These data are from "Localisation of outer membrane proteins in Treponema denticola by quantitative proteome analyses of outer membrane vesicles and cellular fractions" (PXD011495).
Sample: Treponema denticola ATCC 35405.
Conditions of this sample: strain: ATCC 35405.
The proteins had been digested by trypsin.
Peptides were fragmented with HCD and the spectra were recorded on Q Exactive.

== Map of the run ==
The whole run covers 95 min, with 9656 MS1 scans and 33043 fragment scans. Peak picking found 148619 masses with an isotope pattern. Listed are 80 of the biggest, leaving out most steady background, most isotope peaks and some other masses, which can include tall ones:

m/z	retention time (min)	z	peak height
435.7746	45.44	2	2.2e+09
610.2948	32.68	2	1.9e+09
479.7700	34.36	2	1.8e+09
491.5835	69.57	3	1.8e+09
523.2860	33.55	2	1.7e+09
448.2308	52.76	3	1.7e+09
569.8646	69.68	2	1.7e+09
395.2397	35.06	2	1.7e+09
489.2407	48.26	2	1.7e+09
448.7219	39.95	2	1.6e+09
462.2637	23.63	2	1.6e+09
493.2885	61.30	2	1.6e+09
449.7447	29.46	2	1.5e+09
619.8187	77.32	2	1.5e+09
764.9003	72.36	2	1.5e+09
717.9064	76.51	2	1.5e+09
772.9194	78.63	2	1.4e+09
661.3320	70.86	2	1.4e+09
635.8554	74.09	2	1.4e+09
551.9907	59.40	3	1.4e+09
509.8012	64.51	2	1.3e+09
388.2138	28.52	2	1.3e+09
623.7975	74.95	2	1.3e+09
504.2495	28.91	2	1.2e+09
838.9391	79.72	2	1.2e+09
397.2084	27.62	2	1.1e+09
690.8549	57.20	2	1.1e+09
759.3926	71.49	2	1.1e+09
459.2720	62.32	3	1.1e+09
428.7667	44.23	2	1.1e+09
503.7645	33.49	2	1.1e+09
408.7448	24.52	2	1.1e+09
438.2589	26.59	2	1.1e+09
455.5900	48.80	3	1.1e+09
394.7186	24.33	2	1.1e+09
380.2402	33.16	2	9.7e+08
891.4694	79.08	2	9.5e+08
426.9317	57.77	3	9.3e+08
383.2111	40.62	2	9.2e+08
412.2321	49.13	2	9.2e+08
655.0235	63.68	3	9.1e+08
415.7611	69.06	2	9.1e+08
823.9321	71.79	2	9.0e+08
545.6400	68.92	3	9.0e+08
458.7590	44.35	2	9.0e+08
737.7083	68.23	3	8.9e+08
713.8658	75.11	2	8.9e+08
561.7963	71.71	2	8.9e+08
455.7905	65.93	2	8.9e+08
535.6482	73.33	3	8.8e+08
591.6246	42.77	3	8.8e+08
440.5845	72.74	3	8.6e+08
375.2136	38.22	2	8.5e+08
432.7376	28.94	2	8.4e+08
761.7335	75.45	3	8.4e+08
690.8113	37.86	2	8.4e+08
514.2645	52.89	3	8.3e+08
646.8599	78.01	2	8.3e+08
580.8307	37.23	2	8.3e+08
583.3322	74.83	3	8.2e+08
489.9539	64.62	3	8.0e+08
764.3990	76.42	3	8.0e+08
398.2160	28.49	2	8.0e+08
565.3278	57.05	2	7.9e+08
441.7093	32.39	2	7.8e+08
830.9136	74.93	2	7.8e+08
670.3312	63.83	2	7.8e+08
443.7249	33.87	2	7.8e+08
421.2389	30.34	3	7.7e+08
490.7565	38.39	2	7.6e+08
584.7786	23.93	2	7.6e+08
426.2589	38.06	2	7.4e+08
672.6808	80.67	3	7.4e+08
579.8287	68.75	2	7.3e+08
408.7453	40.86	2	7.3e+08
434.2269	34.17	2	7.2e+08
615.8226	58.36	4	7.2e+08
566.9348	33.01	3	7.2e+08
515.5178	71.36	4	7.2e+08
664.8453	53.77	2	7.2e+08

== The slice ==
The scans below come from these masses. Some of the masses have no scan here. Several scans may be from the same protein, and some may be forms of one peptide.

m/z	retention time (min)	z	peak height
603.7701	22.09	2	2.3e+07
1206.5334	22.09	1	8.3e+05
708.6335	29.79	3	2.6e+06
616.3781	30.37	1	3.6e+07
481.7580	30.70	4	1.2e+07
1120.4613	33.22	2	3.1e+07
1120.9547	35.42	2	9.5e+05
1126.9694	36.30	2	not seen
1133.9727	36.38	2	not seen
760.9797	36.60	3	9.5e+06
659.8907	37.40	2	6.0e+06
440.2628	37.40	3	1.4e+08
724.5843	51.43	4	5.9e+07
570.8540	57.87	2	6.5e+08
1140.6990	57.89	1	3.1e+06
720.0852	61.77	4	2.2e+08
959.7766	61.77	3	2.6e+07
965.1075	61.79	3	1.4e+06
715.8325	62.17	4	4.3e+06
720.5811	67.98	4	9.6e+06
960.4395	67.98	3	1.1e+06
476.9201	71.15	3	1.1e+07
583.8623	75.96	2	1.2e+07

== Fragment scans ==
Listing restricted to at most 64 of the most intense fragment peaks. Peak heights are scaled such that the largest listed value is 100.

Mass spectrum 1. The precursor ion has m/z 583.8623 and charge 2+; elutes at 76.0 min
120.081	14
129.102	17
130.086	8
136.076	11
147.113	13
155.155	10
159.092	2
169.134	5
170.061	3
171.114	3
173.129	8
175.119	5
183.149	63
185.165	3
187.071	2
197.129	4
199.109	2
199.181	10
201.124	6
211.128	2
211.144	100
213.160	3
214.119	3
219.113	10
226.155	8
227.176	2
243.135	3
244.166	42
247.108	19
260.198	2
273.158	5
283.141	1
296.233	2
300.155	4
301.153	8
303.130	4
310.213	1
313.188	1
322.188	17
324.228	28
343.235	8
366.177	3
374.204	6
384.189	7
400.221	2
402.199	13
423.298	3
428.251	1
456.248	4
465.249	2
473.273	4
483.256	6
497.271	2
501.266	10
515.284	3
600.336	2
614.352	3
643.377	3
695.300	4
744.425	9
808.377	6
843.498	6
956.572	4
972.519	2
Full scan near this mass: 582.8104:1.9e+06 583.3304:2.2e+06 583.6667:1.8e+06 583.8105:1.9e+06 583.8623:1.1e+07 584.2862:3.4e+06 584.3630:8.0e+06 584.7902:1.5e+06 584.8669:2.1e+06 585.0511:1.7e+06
Ranking:
#1 [Delta:H(2)C(2)]-IALVTSGGVVPK	highly likely, 90%
Marked peaks: 211.144 = b2 | 183.149 = a2 | 244.166 = y2 | 324.228 = b3 | 129.102 = y1-H2O | 147.113 = y1 | 744.425 = y8 | 301.153 = int SGGV | 226.155 = y2-H2O | 130.086 = y1-NH3 | 173.129 = int VT-CO | 343.235 = y3 | 201.124 = int VT | 843.498 = y9 | 169.134 = int VP-CO | 303.130 = int TSGG | 197.129 = int VP | 956.572 = y10 | 185.165 = int LV-CO | 643.377 = y7 | 214.119 = int GGV | 423.298 = b4 | 213.160 = int LV | 296.233 = a3 | 313.188 = y7-H2O++

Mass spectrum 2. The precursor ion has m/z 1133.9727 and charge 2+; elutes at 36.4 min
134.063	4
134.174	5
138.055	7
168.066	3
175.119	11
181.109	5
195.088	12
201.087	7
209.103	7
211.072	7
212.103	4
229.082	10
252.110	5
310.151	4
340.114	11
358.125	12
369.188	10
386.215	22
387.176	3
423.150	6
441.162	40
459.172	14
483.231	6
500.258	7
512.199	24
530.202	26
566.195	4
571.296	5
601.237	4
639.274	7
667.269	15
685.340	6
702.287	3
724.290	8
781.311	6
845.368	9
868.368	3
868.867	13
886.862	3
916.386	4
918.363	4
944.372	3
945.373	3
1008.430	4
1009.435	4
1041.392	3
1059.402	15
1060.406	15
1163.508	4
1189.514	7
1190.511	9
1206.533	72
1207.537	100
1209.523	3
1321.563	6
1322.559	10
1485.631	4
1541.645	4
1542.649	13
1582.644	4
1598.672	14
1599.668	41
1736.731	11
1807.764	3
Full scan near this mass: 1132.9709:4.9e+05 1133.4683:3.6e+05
Ranking: no peptide assigned

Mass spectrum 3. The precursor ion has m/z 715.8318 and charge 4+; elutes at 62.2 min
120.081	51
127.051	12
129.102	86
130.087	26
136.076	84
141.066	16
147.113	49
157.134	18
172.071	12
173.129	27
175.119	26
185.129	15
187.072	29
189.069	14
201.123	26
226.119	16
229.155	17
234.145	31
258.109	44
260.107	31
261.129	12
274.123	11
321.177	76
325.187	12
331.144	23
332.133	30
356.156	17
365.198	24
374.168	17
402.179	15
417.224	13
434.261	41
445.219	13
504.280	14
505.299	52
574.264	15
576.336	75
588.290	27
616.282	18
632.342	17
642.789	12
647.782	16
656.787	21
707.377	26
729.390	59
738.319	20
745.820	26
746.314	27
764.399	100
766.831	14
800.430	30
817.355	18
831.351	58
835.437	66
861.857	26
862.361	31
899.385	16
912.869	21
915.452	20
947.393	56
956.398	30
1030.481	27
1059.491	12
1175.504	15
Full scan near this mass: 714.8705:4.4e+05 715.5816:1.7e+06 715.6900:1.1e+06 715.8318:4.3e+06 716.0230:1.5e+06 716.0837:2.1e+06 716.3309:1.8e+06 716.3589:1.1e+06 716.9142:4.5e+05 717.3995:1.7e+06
Ranking: no peptide assigned

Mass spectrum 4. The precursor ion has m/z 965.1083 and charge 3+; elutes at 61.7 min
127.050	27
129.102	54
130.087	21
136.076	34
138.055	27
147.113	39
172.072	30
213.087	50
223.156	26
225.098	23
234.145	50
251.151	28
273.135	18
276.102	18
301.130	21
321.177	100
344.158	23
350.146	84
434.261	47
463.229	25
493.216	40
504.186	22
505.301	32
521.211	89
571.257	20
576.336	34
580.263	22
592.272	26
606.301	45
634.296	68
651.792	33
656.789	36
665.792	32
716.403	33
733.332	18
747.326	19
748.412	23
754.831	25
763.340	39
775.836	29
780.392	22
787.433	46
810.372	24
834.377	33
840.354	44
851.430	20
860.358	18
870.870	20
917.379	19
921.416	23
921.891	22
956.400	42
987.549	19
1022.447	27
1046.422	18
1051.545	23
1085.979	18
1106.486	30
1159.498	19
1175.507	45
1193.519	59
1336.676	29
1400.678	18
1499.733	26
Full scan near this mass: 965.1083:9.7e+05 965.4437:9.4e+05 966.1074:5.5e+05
Ranking:
#1 GNPDHIEASNASHYGEYSIAGM[Oxidation]AALSSK	almost certain, 99%
Marked peaks: 321.177 = y3 | 521.211 = b5 | 350.146 = int PDH | 634.296 = b6 | 1193.519 = b12 | 129.102 = y1-H2O | 213.087 = int PD | 234.145 = y2 | 434.261 = y4 | 787.433 = y9-CH4SO | 606.301 = a6 | 1175.507 = b12-H2O | 840.354 = b16++ | 956.400 = b18-H2O++ | 493.216 = a5 | 147.113 = y1 | 763.340 = b7 | 656.789 = b13-H2O++ | 136.076 = immonium Y | 576.336 = y6 | 834.377 = b8 | 665.792 = b13++ | 505.301 = y5 | 172.072 = b2 | 1106.486 = b11 | 1336.676 = y14-CH4SO | 775.836 = b15++ | 251.151 = int HI | 592.272 = int PDHIE | 1499.733 = y15-CH4SO | 223.156 = int HI-CO | 463.229 = int PDHI | 225.098 = int SH | 344.158 = int ASNA | 1051.545 = y11 | 921.416 = b9 | 780.392 = y8 | 504.186 = b5-NH3 | 921.891 = b17++ | 130.087 = y1-NH3 | 301.130 = int HY | 851.430 = y9 | 1159.498 = b22++ | 987.549 = y11-CH4SO | 747.326 = b14++ | 1400.678 = y14 | 276.102 = int AGM[Oxidation] | 273.135 = int HY-CO | 1085.979 = b21++

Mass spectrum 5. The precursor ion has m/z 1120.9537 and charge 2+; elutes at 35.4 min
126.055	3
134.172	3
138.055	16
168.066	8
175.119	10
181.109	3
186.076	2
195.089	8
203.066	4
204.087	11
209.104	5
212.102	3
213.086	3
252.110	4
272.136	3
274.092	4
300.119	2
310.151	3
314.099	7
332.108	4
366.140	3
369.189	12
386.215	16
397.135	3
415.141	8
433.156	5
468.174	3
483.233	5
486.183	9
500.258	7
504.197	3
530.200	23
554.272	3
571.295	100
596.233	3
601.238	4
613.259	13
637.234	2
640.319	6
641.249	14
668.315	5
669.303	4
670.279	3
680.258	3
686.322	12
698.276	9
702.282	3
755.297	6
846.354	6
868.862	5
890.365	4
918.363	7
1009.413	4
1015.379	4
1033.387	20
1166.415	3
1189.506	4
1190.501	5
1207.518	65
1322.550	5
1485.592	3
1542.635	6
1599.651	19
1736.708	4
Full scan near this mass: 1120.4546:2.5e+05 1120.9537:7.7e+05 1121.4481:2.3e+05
Ranking:
#1 DSETAHGGYDPTYC[Carbamidomethyl]N[Deamidated]ANPNR isolated at M+1	highly likely, 90%
Marked peaks: 571.295 = y5 | 1207.518 = y10 | 1033.387 = b10 | 1599.651 = y14 | 386.215 = y3 | 641.249 = b6 | 613.259 = a6 | 369.189 = y3-NH3 | 686.322 = y6 | 175.119 = y1 | 698.276 = b7 | 486.183 = b5-H2O | 195.089 = int HG | 415.141 = b4-H2O | 500.258 = y4 | 314.099 = b3-H2O | 918.363 = b9 | 1542.635 = y13 | 846.354 = y7 | 755.297 = b8 | 483.233 = y4-NH3 | 209.104 = int AH | 868.862 = y15++ | 433.156 = b4 | 1322.550 = y11 | 1190.501 = y10-NH3 | 669.303 = y6-NH3 | 203.066 = b2 | 1736.708 = y15 | 1009.413 = y8 | 890.365 = a9 | 1015.379 = b10-H2O | 252.110 = int HGG | 1189.506 = y10-H2O | 332.108 = b3 | 212.102 = int NP | 181.109 = int AH-CO | 272.136 = y2-NH3 | 213.086 = int DP | 504.197 = b5 | 670.279 = a7 | 554.272 = y5-NH3 | 310.151 = int TAH | 680.258 = b7-H2O | 1485.592 = y12 | 637.234 = int PTYC[Carbamidomethyl]N[Deamidated]

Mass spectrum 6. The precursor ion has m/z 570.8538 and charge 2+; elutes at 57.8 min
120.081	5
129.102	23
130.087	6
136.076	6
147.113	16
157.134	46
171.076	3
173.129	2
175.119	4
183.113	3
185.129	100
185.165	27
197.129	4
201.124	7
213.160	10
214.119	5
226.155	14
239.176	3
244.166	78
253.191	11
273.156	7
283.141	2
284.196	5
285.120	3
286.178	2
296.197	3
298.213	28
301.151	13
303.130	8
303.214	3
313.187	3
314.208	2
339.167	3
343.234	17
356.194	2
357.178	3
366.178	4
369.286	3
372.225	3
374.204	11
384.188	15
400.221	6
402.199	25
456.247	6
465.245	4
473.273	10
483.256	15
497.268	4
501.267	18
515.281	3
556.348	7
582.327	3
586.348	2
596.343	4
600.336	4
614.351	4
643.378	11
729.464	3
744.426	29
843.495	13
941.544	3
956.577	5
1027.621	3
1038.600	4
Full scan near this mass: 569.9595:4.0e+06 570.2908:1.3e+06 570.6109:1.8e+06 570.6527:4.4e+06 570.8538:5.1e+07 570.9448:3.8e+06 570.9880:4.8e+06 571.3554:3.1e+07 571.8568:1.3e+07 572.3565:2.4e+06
Relative to scan 1, the neutral mass is about 26.02 Da lighter. The peaks in common include that scan's y1, y2, y3, y7, y8, y9 and y10. Moved by the same mass: scan 1's b2 to 185.129, b3 to 298.213.
Ranking:
#1 IALVTSGGVVPK	almost certain, 99%
Marked peaks: 185.129 = b2 | 244.166 = y2 | 157.134 = a2 | 744.426 = y8 | 298.213 = b3 | 185.165 = int LV-CO | 129.102 = y1-H2O | 343.234 = y3 | 147.113 = y1 | 226.155 = y2-H2O | 301.151 = int SGGV | 843.495 = y9 | 643.378 = y7 | 213.160 = int LV | 303.130 = int TSGG | 201.124 = int VT | 556.348 = y6 | 130.087 = y1-NH3 | 284.196 = int ALV | 214.119 = int GGV | 956.577 = y10 | 197.129 = int VP | 296.197 = int VVP | 313.187 = y7-H2O++ | 1027.621 = y11 | 183.113 = int VT-H2O | 173.129 = int VT-CO | 314.208 = int LVT

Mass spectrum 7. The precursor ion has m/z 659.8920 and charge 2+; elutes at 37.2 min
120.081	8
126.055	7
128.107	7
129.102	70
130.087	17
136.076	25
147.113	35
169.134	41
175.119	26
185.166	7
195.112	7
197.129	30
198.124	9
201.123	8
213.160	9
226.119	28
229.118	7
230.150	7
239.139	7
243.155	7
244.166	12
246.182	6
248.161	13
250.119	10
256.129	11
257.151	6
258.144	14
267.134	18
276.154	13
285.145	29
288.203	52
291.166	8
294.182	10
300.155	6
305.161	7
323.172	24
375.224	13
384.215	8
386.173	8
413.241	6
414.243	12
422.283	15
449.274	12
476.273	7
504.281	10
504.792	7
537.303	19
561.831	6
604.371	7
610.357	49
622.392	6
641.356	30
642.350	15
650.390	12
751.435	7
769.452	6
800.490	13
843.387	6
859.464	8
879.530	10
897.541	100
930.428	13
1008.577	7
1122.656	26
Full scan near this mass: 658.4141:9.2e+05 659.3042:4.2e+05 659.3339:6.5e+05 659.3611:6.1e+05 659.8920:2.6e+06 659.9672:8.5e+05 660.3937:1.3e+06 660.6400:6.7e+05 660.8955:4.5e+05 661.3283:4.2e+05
Ranking:
#1 VPPQPPVKDITK	almost certain, 99%
Marked peaks: 897.541 = y8 | 129.102 = y1-H2O | 610.357 = y11++ | 169.134 = a2 | 147.113 = y1 | 197.129 = b2 | 1122.656 = y10 | 323.172 = int PPQ | 537.303 = int PPVKD | 130.087 = y1-NH3 | 800.490 = y7 | 248.161 = y2 | 449.274 = y8++ | 650.390 = int PPVKDI | 294.182 = b3 | 879.530 = y8-H2O | 604.371 = y5 | 476.273 = y4 | 1008.577 = y9-NH3 | 504.792 = y9-NH3++ | 230.150 = y2-H2O | 561.831 = y10++

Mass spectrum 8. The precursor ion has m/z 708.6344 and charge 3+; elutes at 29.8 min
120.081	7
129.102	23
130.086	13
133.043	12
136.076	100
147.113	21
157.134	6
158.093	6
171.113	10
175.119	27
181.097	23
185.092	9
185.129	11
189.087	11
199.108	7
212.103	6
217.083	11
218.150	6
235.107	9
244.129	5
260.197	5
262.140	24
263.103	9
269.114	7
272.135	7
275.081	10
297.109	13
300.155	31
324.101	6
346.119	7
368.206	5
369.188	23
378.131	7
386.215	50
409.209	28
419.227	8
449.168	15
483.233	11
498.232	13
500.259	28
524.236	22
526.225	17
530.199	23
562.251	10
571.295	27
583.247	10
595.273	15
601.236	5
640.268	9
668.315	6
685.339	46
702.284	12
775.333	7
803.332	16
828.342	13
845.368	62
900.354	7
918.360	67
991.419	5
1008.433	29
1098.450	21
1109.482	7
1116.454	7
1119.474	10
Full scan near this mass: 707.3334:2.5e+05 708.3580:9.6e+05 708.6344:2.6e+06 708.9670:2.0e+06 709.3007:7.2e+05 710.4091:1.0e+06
Ranking:
#1 SETAHGGYDPTYC[Carbamidomethyl]NANPNR	almost certain, 99%
Marked peaks: 136.076 = immonium Y | 918.360 = b9 | 845.368 = y7 | 386.215 = y3 | 685.339 = y6 | 1008.433 = y8 | 500.259 = y4 | 571.295 = y5 | 175.119 = y1 | 369.188 = y3-NH3 | 181.097 = int PT-H2O | 1098.450 = b11-H2O | 526.225 = b5 | 803.332 = b8 | 498.232 = a5 | 828.342 = y7-NH3 | 133.043 = immonium C(cam) | 483.233 = y4-NH3 | 217.083 = b2 | 189.087 = a2 | 583.247 = b6 | 171.113 = int PT-CO | 275.081 = int C[Carbamidomethyl]N | 640.268 = b7 | 900.354 = b9-H2O | 1109.482 = y9 | 775.333 = a8 | 272.135 = y2-NH3 | 346.119 = int C[Carbamidomethyl]NA | 199.108 = int PT | 1116.454 = b11 | 668.315 = y6-NH3 | 158.093 = y1-NH3 | 212.103 = int NP | 324.101 = int YC[Carbamidomethyl] | 368.206 = y3-H2O

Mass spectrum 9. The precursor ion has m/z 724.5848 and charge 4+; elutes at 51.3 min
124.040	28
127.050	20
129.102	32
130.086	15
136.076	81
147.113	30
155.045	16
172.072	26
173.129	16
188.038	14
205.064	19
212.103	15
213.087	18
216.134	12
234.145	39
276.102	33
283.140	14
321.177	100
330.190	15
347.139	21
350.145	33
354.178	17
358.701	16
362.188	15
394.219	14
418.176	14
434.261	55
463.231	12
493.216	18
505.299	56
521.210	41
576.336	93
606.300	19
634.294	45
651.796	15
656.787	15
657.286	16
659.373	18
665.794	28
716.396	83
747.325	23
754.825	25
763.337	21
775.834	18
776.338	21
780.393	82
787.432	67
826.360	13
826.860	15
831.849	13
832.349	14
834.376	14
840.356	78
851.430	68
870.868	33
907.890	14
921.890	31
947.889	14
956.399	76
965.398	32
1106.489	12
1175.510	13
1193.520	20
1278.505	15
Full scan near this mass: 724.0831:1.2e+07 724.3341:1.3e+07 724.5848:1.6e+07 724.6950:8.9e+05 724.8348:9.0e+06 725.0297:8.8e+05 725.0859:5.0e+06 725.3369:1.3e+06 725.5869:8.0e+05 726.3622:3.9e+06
Ranking:
#1 GNPDHIEASNASHYGEYSIAGM[Oxidation]AALSSK isolated at M+2	almost certain, 99%
Marked peaks: 321.177 = y3 | 576.336 = y6 | 716.396 = y8-CH4SO | 780.393 = y8 | 136.076 = immonium Y | 840.356 = b16++ | 956.399 = b18-H2O++ | 851.430 = y9 | 787.432 = y9-CH4SO | 505.299 = y5 | 434.261 = y4 | 634.294 = b6 | 521.210 = b5 | 234.145 = y2 | 276.102 = int AGM[Oxidation] | 350.145 = int PDH | 965.398 = b18++ | 129.102 = y1-H2O | 921.890 = b17++ | 147.113 = y1 | 665.794 = b13++ | 172.072 = b2 | 747.325 = b14++ | 776.338 = b15++ M+1 | 347.139 = int AGM[Oxidation]A | 763.337 = b7 | 1193.520 = b12 | 205.064 = int GM[Oxidation] | 606.300 = a6 | 493.216 = a5 | 213.087 = int PD | 775.834 = b15++ | 659.373 = y7-CH4SO | 657.286 = b13-NH3++ | 155.045 = b2-NH3 | 130.086 = y1-NH3 | 330.190 = y7-CH4SO++ | 362.188 = y7++ | 212.103 = int NP | 656.787 = b13-H2O++ | 832.349 = b16-NH3++ M+1 | 834.376 = b8 | 831.849 = b16-NH3++ | 1175.510 = b12-H2O | 1106.489 = b11 | 216.134 = y2-H2O | 463.231 = int PDHI

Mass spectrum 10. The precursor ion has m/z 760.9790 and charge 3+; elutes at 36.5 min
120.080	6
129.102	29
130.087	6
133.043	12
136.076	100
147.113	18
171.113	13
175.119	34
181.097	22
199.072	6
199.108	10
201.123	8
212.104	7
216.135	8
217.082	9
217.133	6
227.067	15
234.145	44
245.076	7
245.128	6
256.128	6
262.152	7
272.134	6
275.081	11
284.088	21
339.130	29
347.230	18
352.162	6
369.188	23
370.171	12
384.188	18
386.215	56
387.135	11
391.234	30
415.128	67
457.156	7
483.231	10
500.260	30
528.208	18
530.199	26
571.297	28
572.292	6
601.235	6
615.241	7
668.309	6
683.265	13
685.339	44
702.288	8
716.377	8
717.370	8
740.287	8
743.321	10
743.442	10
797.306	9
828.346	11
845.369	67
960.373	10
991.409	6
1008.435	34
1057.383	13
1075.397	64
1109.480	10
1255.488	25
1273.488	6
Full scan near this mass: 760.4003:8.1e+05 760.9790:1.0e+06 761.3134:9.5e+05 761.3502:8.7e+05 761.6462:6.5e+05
Compared with scan 8, this peptide measures about 157.03 Da heavier. Shared peaks include scan 8's y1, y3, y4, y5, y6, y7, y8 and y9. Shifted by that mass: that scan's b5 to 683.265 (b6 here), b6 to 740.287 (b7 here), b7 to 797.306 (b8 here), b8 to 960.373 (b9 here), b9 to 1075.397 (b10 here).
Ranking:
#1 [Acetyl]-DSETAHGGYDPTYC[Carbamidomethyl]NANPNR	more likely than not, 80%
Marked peaks: 136.076 = immonium Y | 845.369 = y7 | 1075.397 = b10 | 386.215 = y3 | 685.339 = y6 | 175.119 = y1 | 1008.435 = y8 | 500.260 = y4 | 571.297 = y5 | 1255.488 = b12-H2O | 369.188 = y3-NH3 | 181.097 = int PT-H2O | 227.067 = b2-H2O | 683.265 = b6 | 171.113 = int PT-CO | 1057.383 = b10-H2O | 133.043 = immonium C(cam) | 828.346 = y7-NH3 | 275.081 = int C[Carbamidomethyl]N | 483.231 = y4-NH3 | 1109.480 = y9 | 960.373 = b9 | 199.108 = int PT | 217.082 = a2 | 797.306 = b8 | 740.287 = b7 | 457.156 = b4-H2O | 245.076 = b2 | 212.104 = int NP | 991.409 = y8-NH3 | 668.309 = y6-NH3 | 272.134 = y2-NH3 | 1273.488 = b12

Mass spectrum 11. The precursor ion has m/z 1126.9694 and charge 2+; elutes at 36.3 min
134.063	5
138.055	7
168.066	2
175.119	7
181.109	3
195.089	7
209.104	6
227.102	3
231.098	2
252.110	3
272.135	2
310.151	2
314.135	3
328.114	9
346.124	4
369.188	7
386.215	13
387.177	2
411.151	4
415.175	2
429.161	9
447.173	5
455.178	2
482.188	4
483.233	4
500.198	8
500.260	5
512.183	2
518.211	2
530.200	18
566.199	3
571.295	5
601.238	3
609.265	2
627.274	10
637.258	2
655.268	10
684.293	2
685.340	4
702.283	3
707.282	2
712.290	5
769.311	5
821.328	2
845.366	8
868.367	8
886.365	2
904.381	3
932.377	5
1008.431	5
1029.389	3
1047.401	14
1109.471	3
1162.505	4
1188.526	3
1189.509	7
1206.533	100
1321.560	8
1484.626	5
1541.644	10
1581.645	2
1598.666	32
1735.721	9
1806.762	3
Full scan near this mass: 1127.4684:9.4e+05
Compared with scan 8, this peptide measures about 129.04 Da heavier. Recurring here: that scan's y1, y3, y4, y5, y6, y7, y8 and y9. Moved by the same mass: scan 8's b2 to 346.124 (b3 here), b5 to 655.268 (b6 here), b6 to 712.290 (b7 here), b7 to 769.311 (b8 here), b8 to 932.377 (b9 here).
Ranking:
#1 DSE[Methyl]TAHGGYDPTYC[Carbamidomethyl]NANPNR	more likely than not, 75%
#2 D[Methyl]SETAHGGYDPTYC[Carbamidomethyl]NANPNR	less likely, 10%
Positional isomers that this scan does not fully resolve.
Marked peaks (top candidate): 1206.533 = y10 | 1598.666 = y14 | 1047.401 = b10 | 386.215 = y3 | 655.268 = b6 | 627.274 = a6 | 1541.644 = y13 | 429.161 = b4-H2O | 328.114 = b3-H2O | 1735.721 = y15 | 845.366 = y7 | 1321.560 = y11 | 868.367 = y15++ | 500.198 = b5-H2O | 195.089 = int HG | 175.119 = y1 | 369.188 = y3-NH3 | 1189.509 = y10-NH3 | 209.104 = int AH | 1008.431 = y8 | 712.290 = b7 | 447.173 = b4 | 500.260 = y4 | 1484.626 = y12 | 932.377 = b9 | 769.311 = b8 | 571.295 = y5 | 685.340 = y6 | 483.233 = y4-NH3 | 346.124 = b3 | 1188.526 = y10-H2O | 1109.471 = y9 | 904.381 = a9 | 181.109 = int AH-CO | 1029.389 = b10-H2O | 314.135 = int DPT | 1806.762 = y16 | 252.110 = int HGG | 518.211 = b5 | 684.293 = a7 | 310.151 = int TAH | 1581.645 = y14-NH3 | 415.175 = int HGGY | 637.258 = b6-H2O | 272.135 = y2-NH3 | 231.098 = int SE[Methyl] | 707.282 = int PTYC[Carbamidomethyl]NA

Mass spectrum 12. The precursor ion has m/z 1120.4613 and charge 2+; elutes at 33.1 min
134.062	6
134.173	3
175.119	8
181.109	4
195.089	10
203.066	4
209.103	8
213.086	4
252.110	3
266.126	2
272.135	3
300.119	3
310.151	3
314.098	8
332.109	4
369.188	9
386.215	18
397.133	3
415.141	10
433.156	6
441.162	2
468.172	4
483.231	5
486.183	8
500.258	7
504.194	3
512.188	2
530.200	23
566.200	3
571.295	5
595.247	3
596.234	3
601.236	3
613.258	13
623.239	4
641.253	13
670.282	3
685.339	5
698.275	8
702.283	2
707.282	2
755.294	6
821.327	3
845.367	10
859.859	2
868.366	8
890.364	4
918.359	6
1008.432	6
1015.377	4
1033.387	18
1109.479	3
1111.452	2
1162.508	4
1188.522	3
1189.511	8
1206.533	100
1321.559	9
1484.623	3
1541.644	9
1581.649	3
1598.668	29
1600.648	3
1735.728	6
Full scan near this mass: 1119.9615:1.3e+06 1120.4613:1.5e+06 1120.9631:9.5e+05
Ranking:
#1 DSETAHGGYDPTYC[Carbamidomethyl]NANPNR isolated at M+1	almost certain, 99%
Marked peaks: 1206.533 = y10 | 1598.668 = y14 | 386.215 = y3 | 1033.387 = b10 | 641.253 = b6 | 613.258 = a6 | 415.141 = b4-H2O | 195.089 = int HG | 845.367 = y7 | 1541.644 = y13 | 1321.559 = y11 | 369.188 = y3-NH3 | 698.275 = b7 | 1189.511 = y10-NH3 | 486.183 = b5-H2O | 868.366 = y15++ | 175.119 = y1 | 314.098 = b3-H2O | 209.103 = int AH | 500.258 = y4 | 918.359 = b9 | 1735.728 = y15 | 1008.432 = y8 | 755.294 = b8 | 433.156 = b4 | 685.339 = y6 | 571.295 = y5 | 483.231 = y4-NH3 | 203.066 = b2 | 332.109 = b3 | 181.109 = int AH-CO | 1015.377 = b10-H2O | 213.086 = int DP | 890.364 = a9 | 623.239 = b6-H2O | 1484.623 = y12 | 1188.522 = y10-H2O | 252.110 = int HGG | 504.194 = b5 | 1581.649 = y14-NH3 | 272.135 = y2-NH3 | 1109.479 = y9 | 310.151 = int TAH | 670.282 = a7 | 859.859 = y15-NH3++ | 1111.452 = p-NH3++ | 707.282 = int PTYC[Carbamidomethyl]NA | 266.126 = int AHG

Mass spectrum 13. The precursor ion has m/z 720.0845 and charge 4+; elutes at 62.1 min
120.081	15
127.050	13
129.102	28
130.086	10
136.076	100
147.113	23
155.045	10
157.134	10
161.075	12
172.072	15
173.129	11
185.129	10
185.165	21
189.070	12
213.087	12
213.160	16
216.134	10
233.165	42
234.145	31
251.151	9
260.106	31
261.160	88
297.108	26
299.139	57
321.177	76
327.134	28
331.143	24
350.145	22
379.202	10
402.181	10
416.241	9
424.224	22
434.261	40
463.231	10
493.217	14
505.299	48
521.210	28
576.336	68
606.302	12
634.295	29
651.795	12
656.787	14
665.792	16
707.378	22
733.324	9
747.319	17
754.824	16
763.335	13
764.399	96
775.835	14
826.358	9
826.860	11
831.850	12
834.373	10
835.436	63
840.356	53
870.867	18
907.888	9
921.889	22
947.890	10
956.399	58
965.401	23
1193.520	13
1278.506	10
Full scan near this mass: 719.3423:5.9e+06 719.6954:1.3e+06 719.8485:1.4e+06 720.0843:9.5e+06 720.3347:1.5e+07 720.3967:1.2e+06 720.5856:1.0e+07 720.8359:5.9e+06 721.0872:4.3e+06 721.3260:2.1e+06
Against scan 4, the neutral mass is about 15.99 Da lighter. Recurring here: scan 4's b16++, b17++, y1, y2, y3, y4, y5 and y6. Moved by the same mass: scan 4's y8 to 764.399, y9 to 835.436.
Ranking:
#1 GNPDHIEASNASHYGEYSIAGMAALSSK	almost certain, 99%
Marked peaks: 136.076 = immonium Y | 764.399 = y8 | 321.177 = y3 | 576.336 = y6 | 835.436 = y9 | 956.399 = b18-H2O++ | 840.356 = b16++ | 505.299 = y5 | 434.261 = y4 | 260.106 = int AGM | 234.145 = y2 | 634.295 = b6 | 521.210 = b5 | 129.102 = y1-H2O | 331.143 = int AGMA | 147.113 = y1 | 965.401 = b18++ | 350.145 = int PDH | 707.378 = y7 | 921.889 = b17++ | 747.319 = b14++ | 665.792 = b13++ | 172.072 = b2 | 775.835 = b15++ | 493.217 = a5 | 656.787 = b13-H2O++ | 1193.520 = b12 | 763.335 = b7 | 189.070 = int GM | 606.302 = a6 | 213.087 = int PD | 161.075 = int GM-CO | 831.850 = b16-NH3++ | 185.129 = int IA | 155.045 = b2-NH3 | 834.373 = b8 | 157.134 = int IA-CO | 130.086 = y1-NH3 | 216.134 = y2-H2O | 463.231 = int PDHI | 251.151 = int HI

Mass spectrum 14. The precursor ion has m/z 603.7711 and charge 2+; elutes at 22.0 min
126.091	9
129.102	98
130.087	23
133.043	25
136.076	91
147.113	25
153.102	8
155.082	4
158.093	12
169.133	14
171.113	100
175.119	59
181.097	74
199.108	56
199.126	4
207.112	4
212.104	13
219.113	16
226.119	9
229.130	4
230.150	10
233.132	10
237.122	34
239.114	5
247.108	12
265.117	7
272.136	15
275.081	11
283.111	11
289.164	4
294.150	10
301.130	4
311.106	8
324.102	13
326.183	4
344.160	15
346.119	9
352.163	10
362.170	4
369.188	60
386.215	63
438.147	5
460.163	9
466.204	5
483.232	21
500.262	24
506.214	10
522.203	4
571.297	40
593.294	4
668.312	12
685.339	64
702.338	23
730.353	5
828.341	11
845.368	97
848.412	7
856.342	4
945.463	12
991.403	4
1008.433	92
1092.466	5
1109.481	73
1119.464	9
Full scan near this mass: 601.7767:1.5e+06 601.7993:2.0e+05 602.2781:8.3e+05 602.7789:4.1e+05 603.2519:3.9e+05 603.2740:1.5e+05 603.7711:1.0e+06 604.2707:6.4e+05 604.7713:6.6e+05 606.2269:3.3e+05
Against scan 8, the neutral mass is about 917.35 Da lighter. Shared peaks include scan 8's y1, y3, y4, y5, y6, y7, y8 and y9.
Ranking:
#1 PTYC[Carbamidomethyl]NANPNR	almost certain, 99%
Marked peaks: 171.113 = a2 | 845.368 = y7 | 1008.433 = y8 | 136.076 = immonium Y | 181.097 = b2-H2O | 1109.481 = y9 | 685.339 = y6 | 386.215 = y3 | 369.188 = y3-NH3 | 175.119 = y1 | 199.108 = b2 | 571.297 = y5 | 237.122 = int TY-CO | 133.043 = immonium C(cam) | 500.262 = y4 | 483.232 = y4-NH3 | 272.136 = y2-NH3 | 344.160 = b3-H2O | 212.104 = int NP | 324.102 = int YC[Carbamidomethyl] | 247.108 = int TY-H2O | 668.312 = y6-NH3 | 158.093 = y1-NH3 | 275.081 = int C[Carbamidomethyl]N | 828.341 = y7-NH3 | 460.163 = int C[Carbamidomethyl]NAN | 346.119 = int C[Carbamidomethyl]NA | 265.117 = int TY | 438.147 = int YC[Carbamidomethyl]N | 991.403 = y8-NH3 | 289.164 = y2 | 362.170 = b3 | 522.203 = b4

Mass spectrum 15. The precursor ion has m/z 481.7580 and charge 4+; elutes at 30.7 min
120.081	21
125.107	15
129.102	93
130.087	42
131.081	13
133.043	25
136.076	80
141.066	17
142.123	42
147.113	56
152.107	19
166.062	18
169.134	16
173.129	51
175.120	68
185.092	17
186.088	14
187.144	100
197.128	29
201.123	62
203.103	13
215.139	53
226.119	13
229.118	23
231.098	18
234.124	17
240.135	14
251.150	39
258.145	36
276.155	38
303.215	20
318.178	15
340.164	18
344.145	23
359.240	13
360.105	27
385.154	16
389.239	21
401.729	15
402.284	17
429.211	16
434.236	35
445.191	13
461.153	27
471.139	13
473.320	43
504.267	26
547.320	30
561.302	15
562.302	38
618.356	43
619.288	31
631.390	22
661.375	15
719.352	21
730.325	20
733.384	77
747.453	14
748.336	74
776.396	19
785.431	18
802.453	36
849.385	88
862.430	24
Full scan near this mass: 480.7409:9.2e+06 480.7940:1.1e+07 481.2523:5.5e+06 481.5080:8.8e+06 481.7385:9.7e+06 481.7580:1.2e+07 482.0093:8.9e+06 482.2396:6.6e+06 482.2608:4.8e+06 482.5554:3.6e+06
Ranking:
#1 LHDKYYTTVGNGTAVKR isolated at M+1	highly likely, 90%
Marked peaks: 136.076 = immonium Y | 175.120 = y1 | 473.320 = y4 | 251.150 = b2 | 802.453 = y8 | 631.390 = y6 | 303.215 = y2 | 785.431 = y8-NH3 | 402.284 = y3 | 401.729 = y8++

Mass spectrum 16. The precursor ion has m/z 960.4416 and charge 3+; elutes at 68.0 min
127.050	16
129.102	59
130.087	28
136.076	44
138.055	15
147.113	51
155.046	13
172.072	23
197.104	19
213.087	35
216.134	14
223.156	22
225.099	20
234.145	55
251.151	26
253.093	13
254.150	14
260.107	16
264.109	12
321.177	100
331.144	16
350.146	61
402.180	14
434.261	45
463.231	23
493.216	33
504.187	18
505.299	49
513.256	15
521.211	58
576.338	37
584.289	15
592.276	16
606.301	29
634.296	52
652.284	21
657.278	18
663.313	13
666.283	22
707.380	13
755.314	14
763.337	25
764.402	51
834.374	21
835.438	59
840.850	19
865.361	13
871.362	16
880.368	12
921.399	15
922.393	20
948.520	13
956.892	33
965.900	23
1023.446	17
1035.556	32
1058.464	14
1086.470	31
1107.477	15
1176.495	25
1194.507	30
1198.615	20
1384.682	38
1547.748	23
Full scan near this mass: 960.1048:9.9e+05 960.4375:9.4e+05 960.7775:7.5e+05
Ranking:
#1 GNPDHIEASN[Deamidated]ASHYGEYSIAGMAALSSK isolated at M+1	highly likely, 90%
Marked peaks: 321.177 = y3 | 350.146 = int PDH | 129.102 = y1-H2O | 835.438 = y9 | 521.211 = b5 | 234.145 = y2 | 634.296 = b6 | 764.402 = y8 | 147.113 = y1 | 505.299 = y5 | 434.261 = y4 | 136.076 = immonium Y | 1384.682 = y14 | 576.338 = y6 | 213.087 = int PD | 493.216 = a5 | 956.892 = b18-H2O++ | 1035.556 = y11 | 1086.470 = b21++ | 1194.507 = b12 | 606.301 = a6 | 130.087 = y1-NH3 | 251.151 = int HI | 1176.495 = b12-H2O | 763.337 = b7 | 1547.748 = y15 | 965.900 = b18++ | 463.231 = int PDHI | 172.072 = b2 | 666.283 = b13++ | 223.156 = int HI-CO | 834.374 = b8 | 225.099 = int SH | 1198.615 = y12 | 840.850 = b16++ | 197.104 = int SH-CO | 657.278 = b13-H2O++ | 504.187 = b5-NH3 | 592.276 = int PDHIE | 260.107 = int AGM | 331.144 = int AGMA | 921.399 = b9 | 1107.477 = b11 | 216.134 = y2-H2O | 155.046 = b2-NH3 | 707.380 = y7 | 663.313 = int PDHIEA | 253.093 = int DH | 948.520 = y10

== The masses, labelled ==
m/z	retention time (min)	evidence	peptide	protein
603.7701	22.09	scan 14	PTYC[Carbamidomethyl]NANPNR	grdB-2
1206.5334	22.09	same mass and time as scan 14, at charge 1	PTYC[Carbamidomethyl]NANPNR	grdB-2
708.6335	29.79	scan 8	SETAHGGYDPTYC[Carbamidomethyl]NANPNR	grdB-2
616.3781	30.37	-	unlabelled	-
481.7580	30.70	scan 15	LHDKYYTTVGNGTAVKR isolated at M+1	grdB-2
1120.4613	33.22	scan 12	DSETAHGGYDPTYC[Carbamidomethyl]NANPNR isolated at M+1	grdB-2
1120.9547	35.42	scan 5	DSETAHGGYDPTYC[Carbamidomethyl]N[Deamidated]ANPNR isolated at M+1	grdB-2
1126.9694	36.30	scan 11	DSE[Methyl]TAHGGYDPTYC[Carbamidomethyl]NANPNR (site uncertain)	grdB-2
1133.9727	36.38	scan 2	unlabelled	-
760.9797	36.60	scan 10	[Acetyl]-DSETAHGGYDPTYC[Carbamidomethyl]NANPNR (uncertain)	grdB-2, if the peptide is right
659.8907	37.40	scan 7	VPPQPPVKDITK	grdB-2
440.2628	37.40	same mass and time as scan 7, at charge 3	VPPQPPVKDITK	grdB-2
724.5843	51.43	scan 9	GNPDHIEASNASHYGEYSIAGM[Oxidation]AALSSK isolated at M+2	grdB-2
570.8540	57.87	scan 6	IALVTSGGVVPK	grdB-2
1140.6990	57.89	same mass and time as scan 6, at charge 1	IALVTSGGVVPK	grdB-2
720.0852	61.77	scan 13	GNPDHIEASNASHYGEYSIAGMAALSSK	grdB-2
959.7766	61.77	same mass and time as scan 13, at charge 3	GNPDHIEASNASHYGEYSIAGMAALSSK	grdB-2
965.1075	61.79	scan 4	GNPDHIEASNASHYGEYSIAGM[Oxidation]AALSSK	grdB-2
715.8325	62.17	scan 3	unlabelled	-
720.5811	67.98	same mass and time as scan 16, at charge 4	GNPDHIEASN[Deamidated]ASHYGEYSIAGMAALSSK isolated at M+1	grdB-2
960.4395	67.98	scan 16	GNPDHIEASN[Deamidated]ASHYGEYSIAGMAALSSK isolated at M+1	grdB-2
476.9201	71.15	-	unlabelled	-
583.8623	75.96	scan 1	[Delta:H(2)C(2)]-IALVTSGGVVPK	grdB-2

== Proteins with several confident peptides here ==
- Scans 1, 4, 5, 6, 7, 8, 9, 11, 12, 13, 14, 15 and 16: 7 peptides of Glycine reductase complex selenoprotein GrdB2 (grdB-2, Q73KU8). These scans cover residues 214-225, 228-287 and 306-322 of its 431 residues. Scan 10 may belong here too.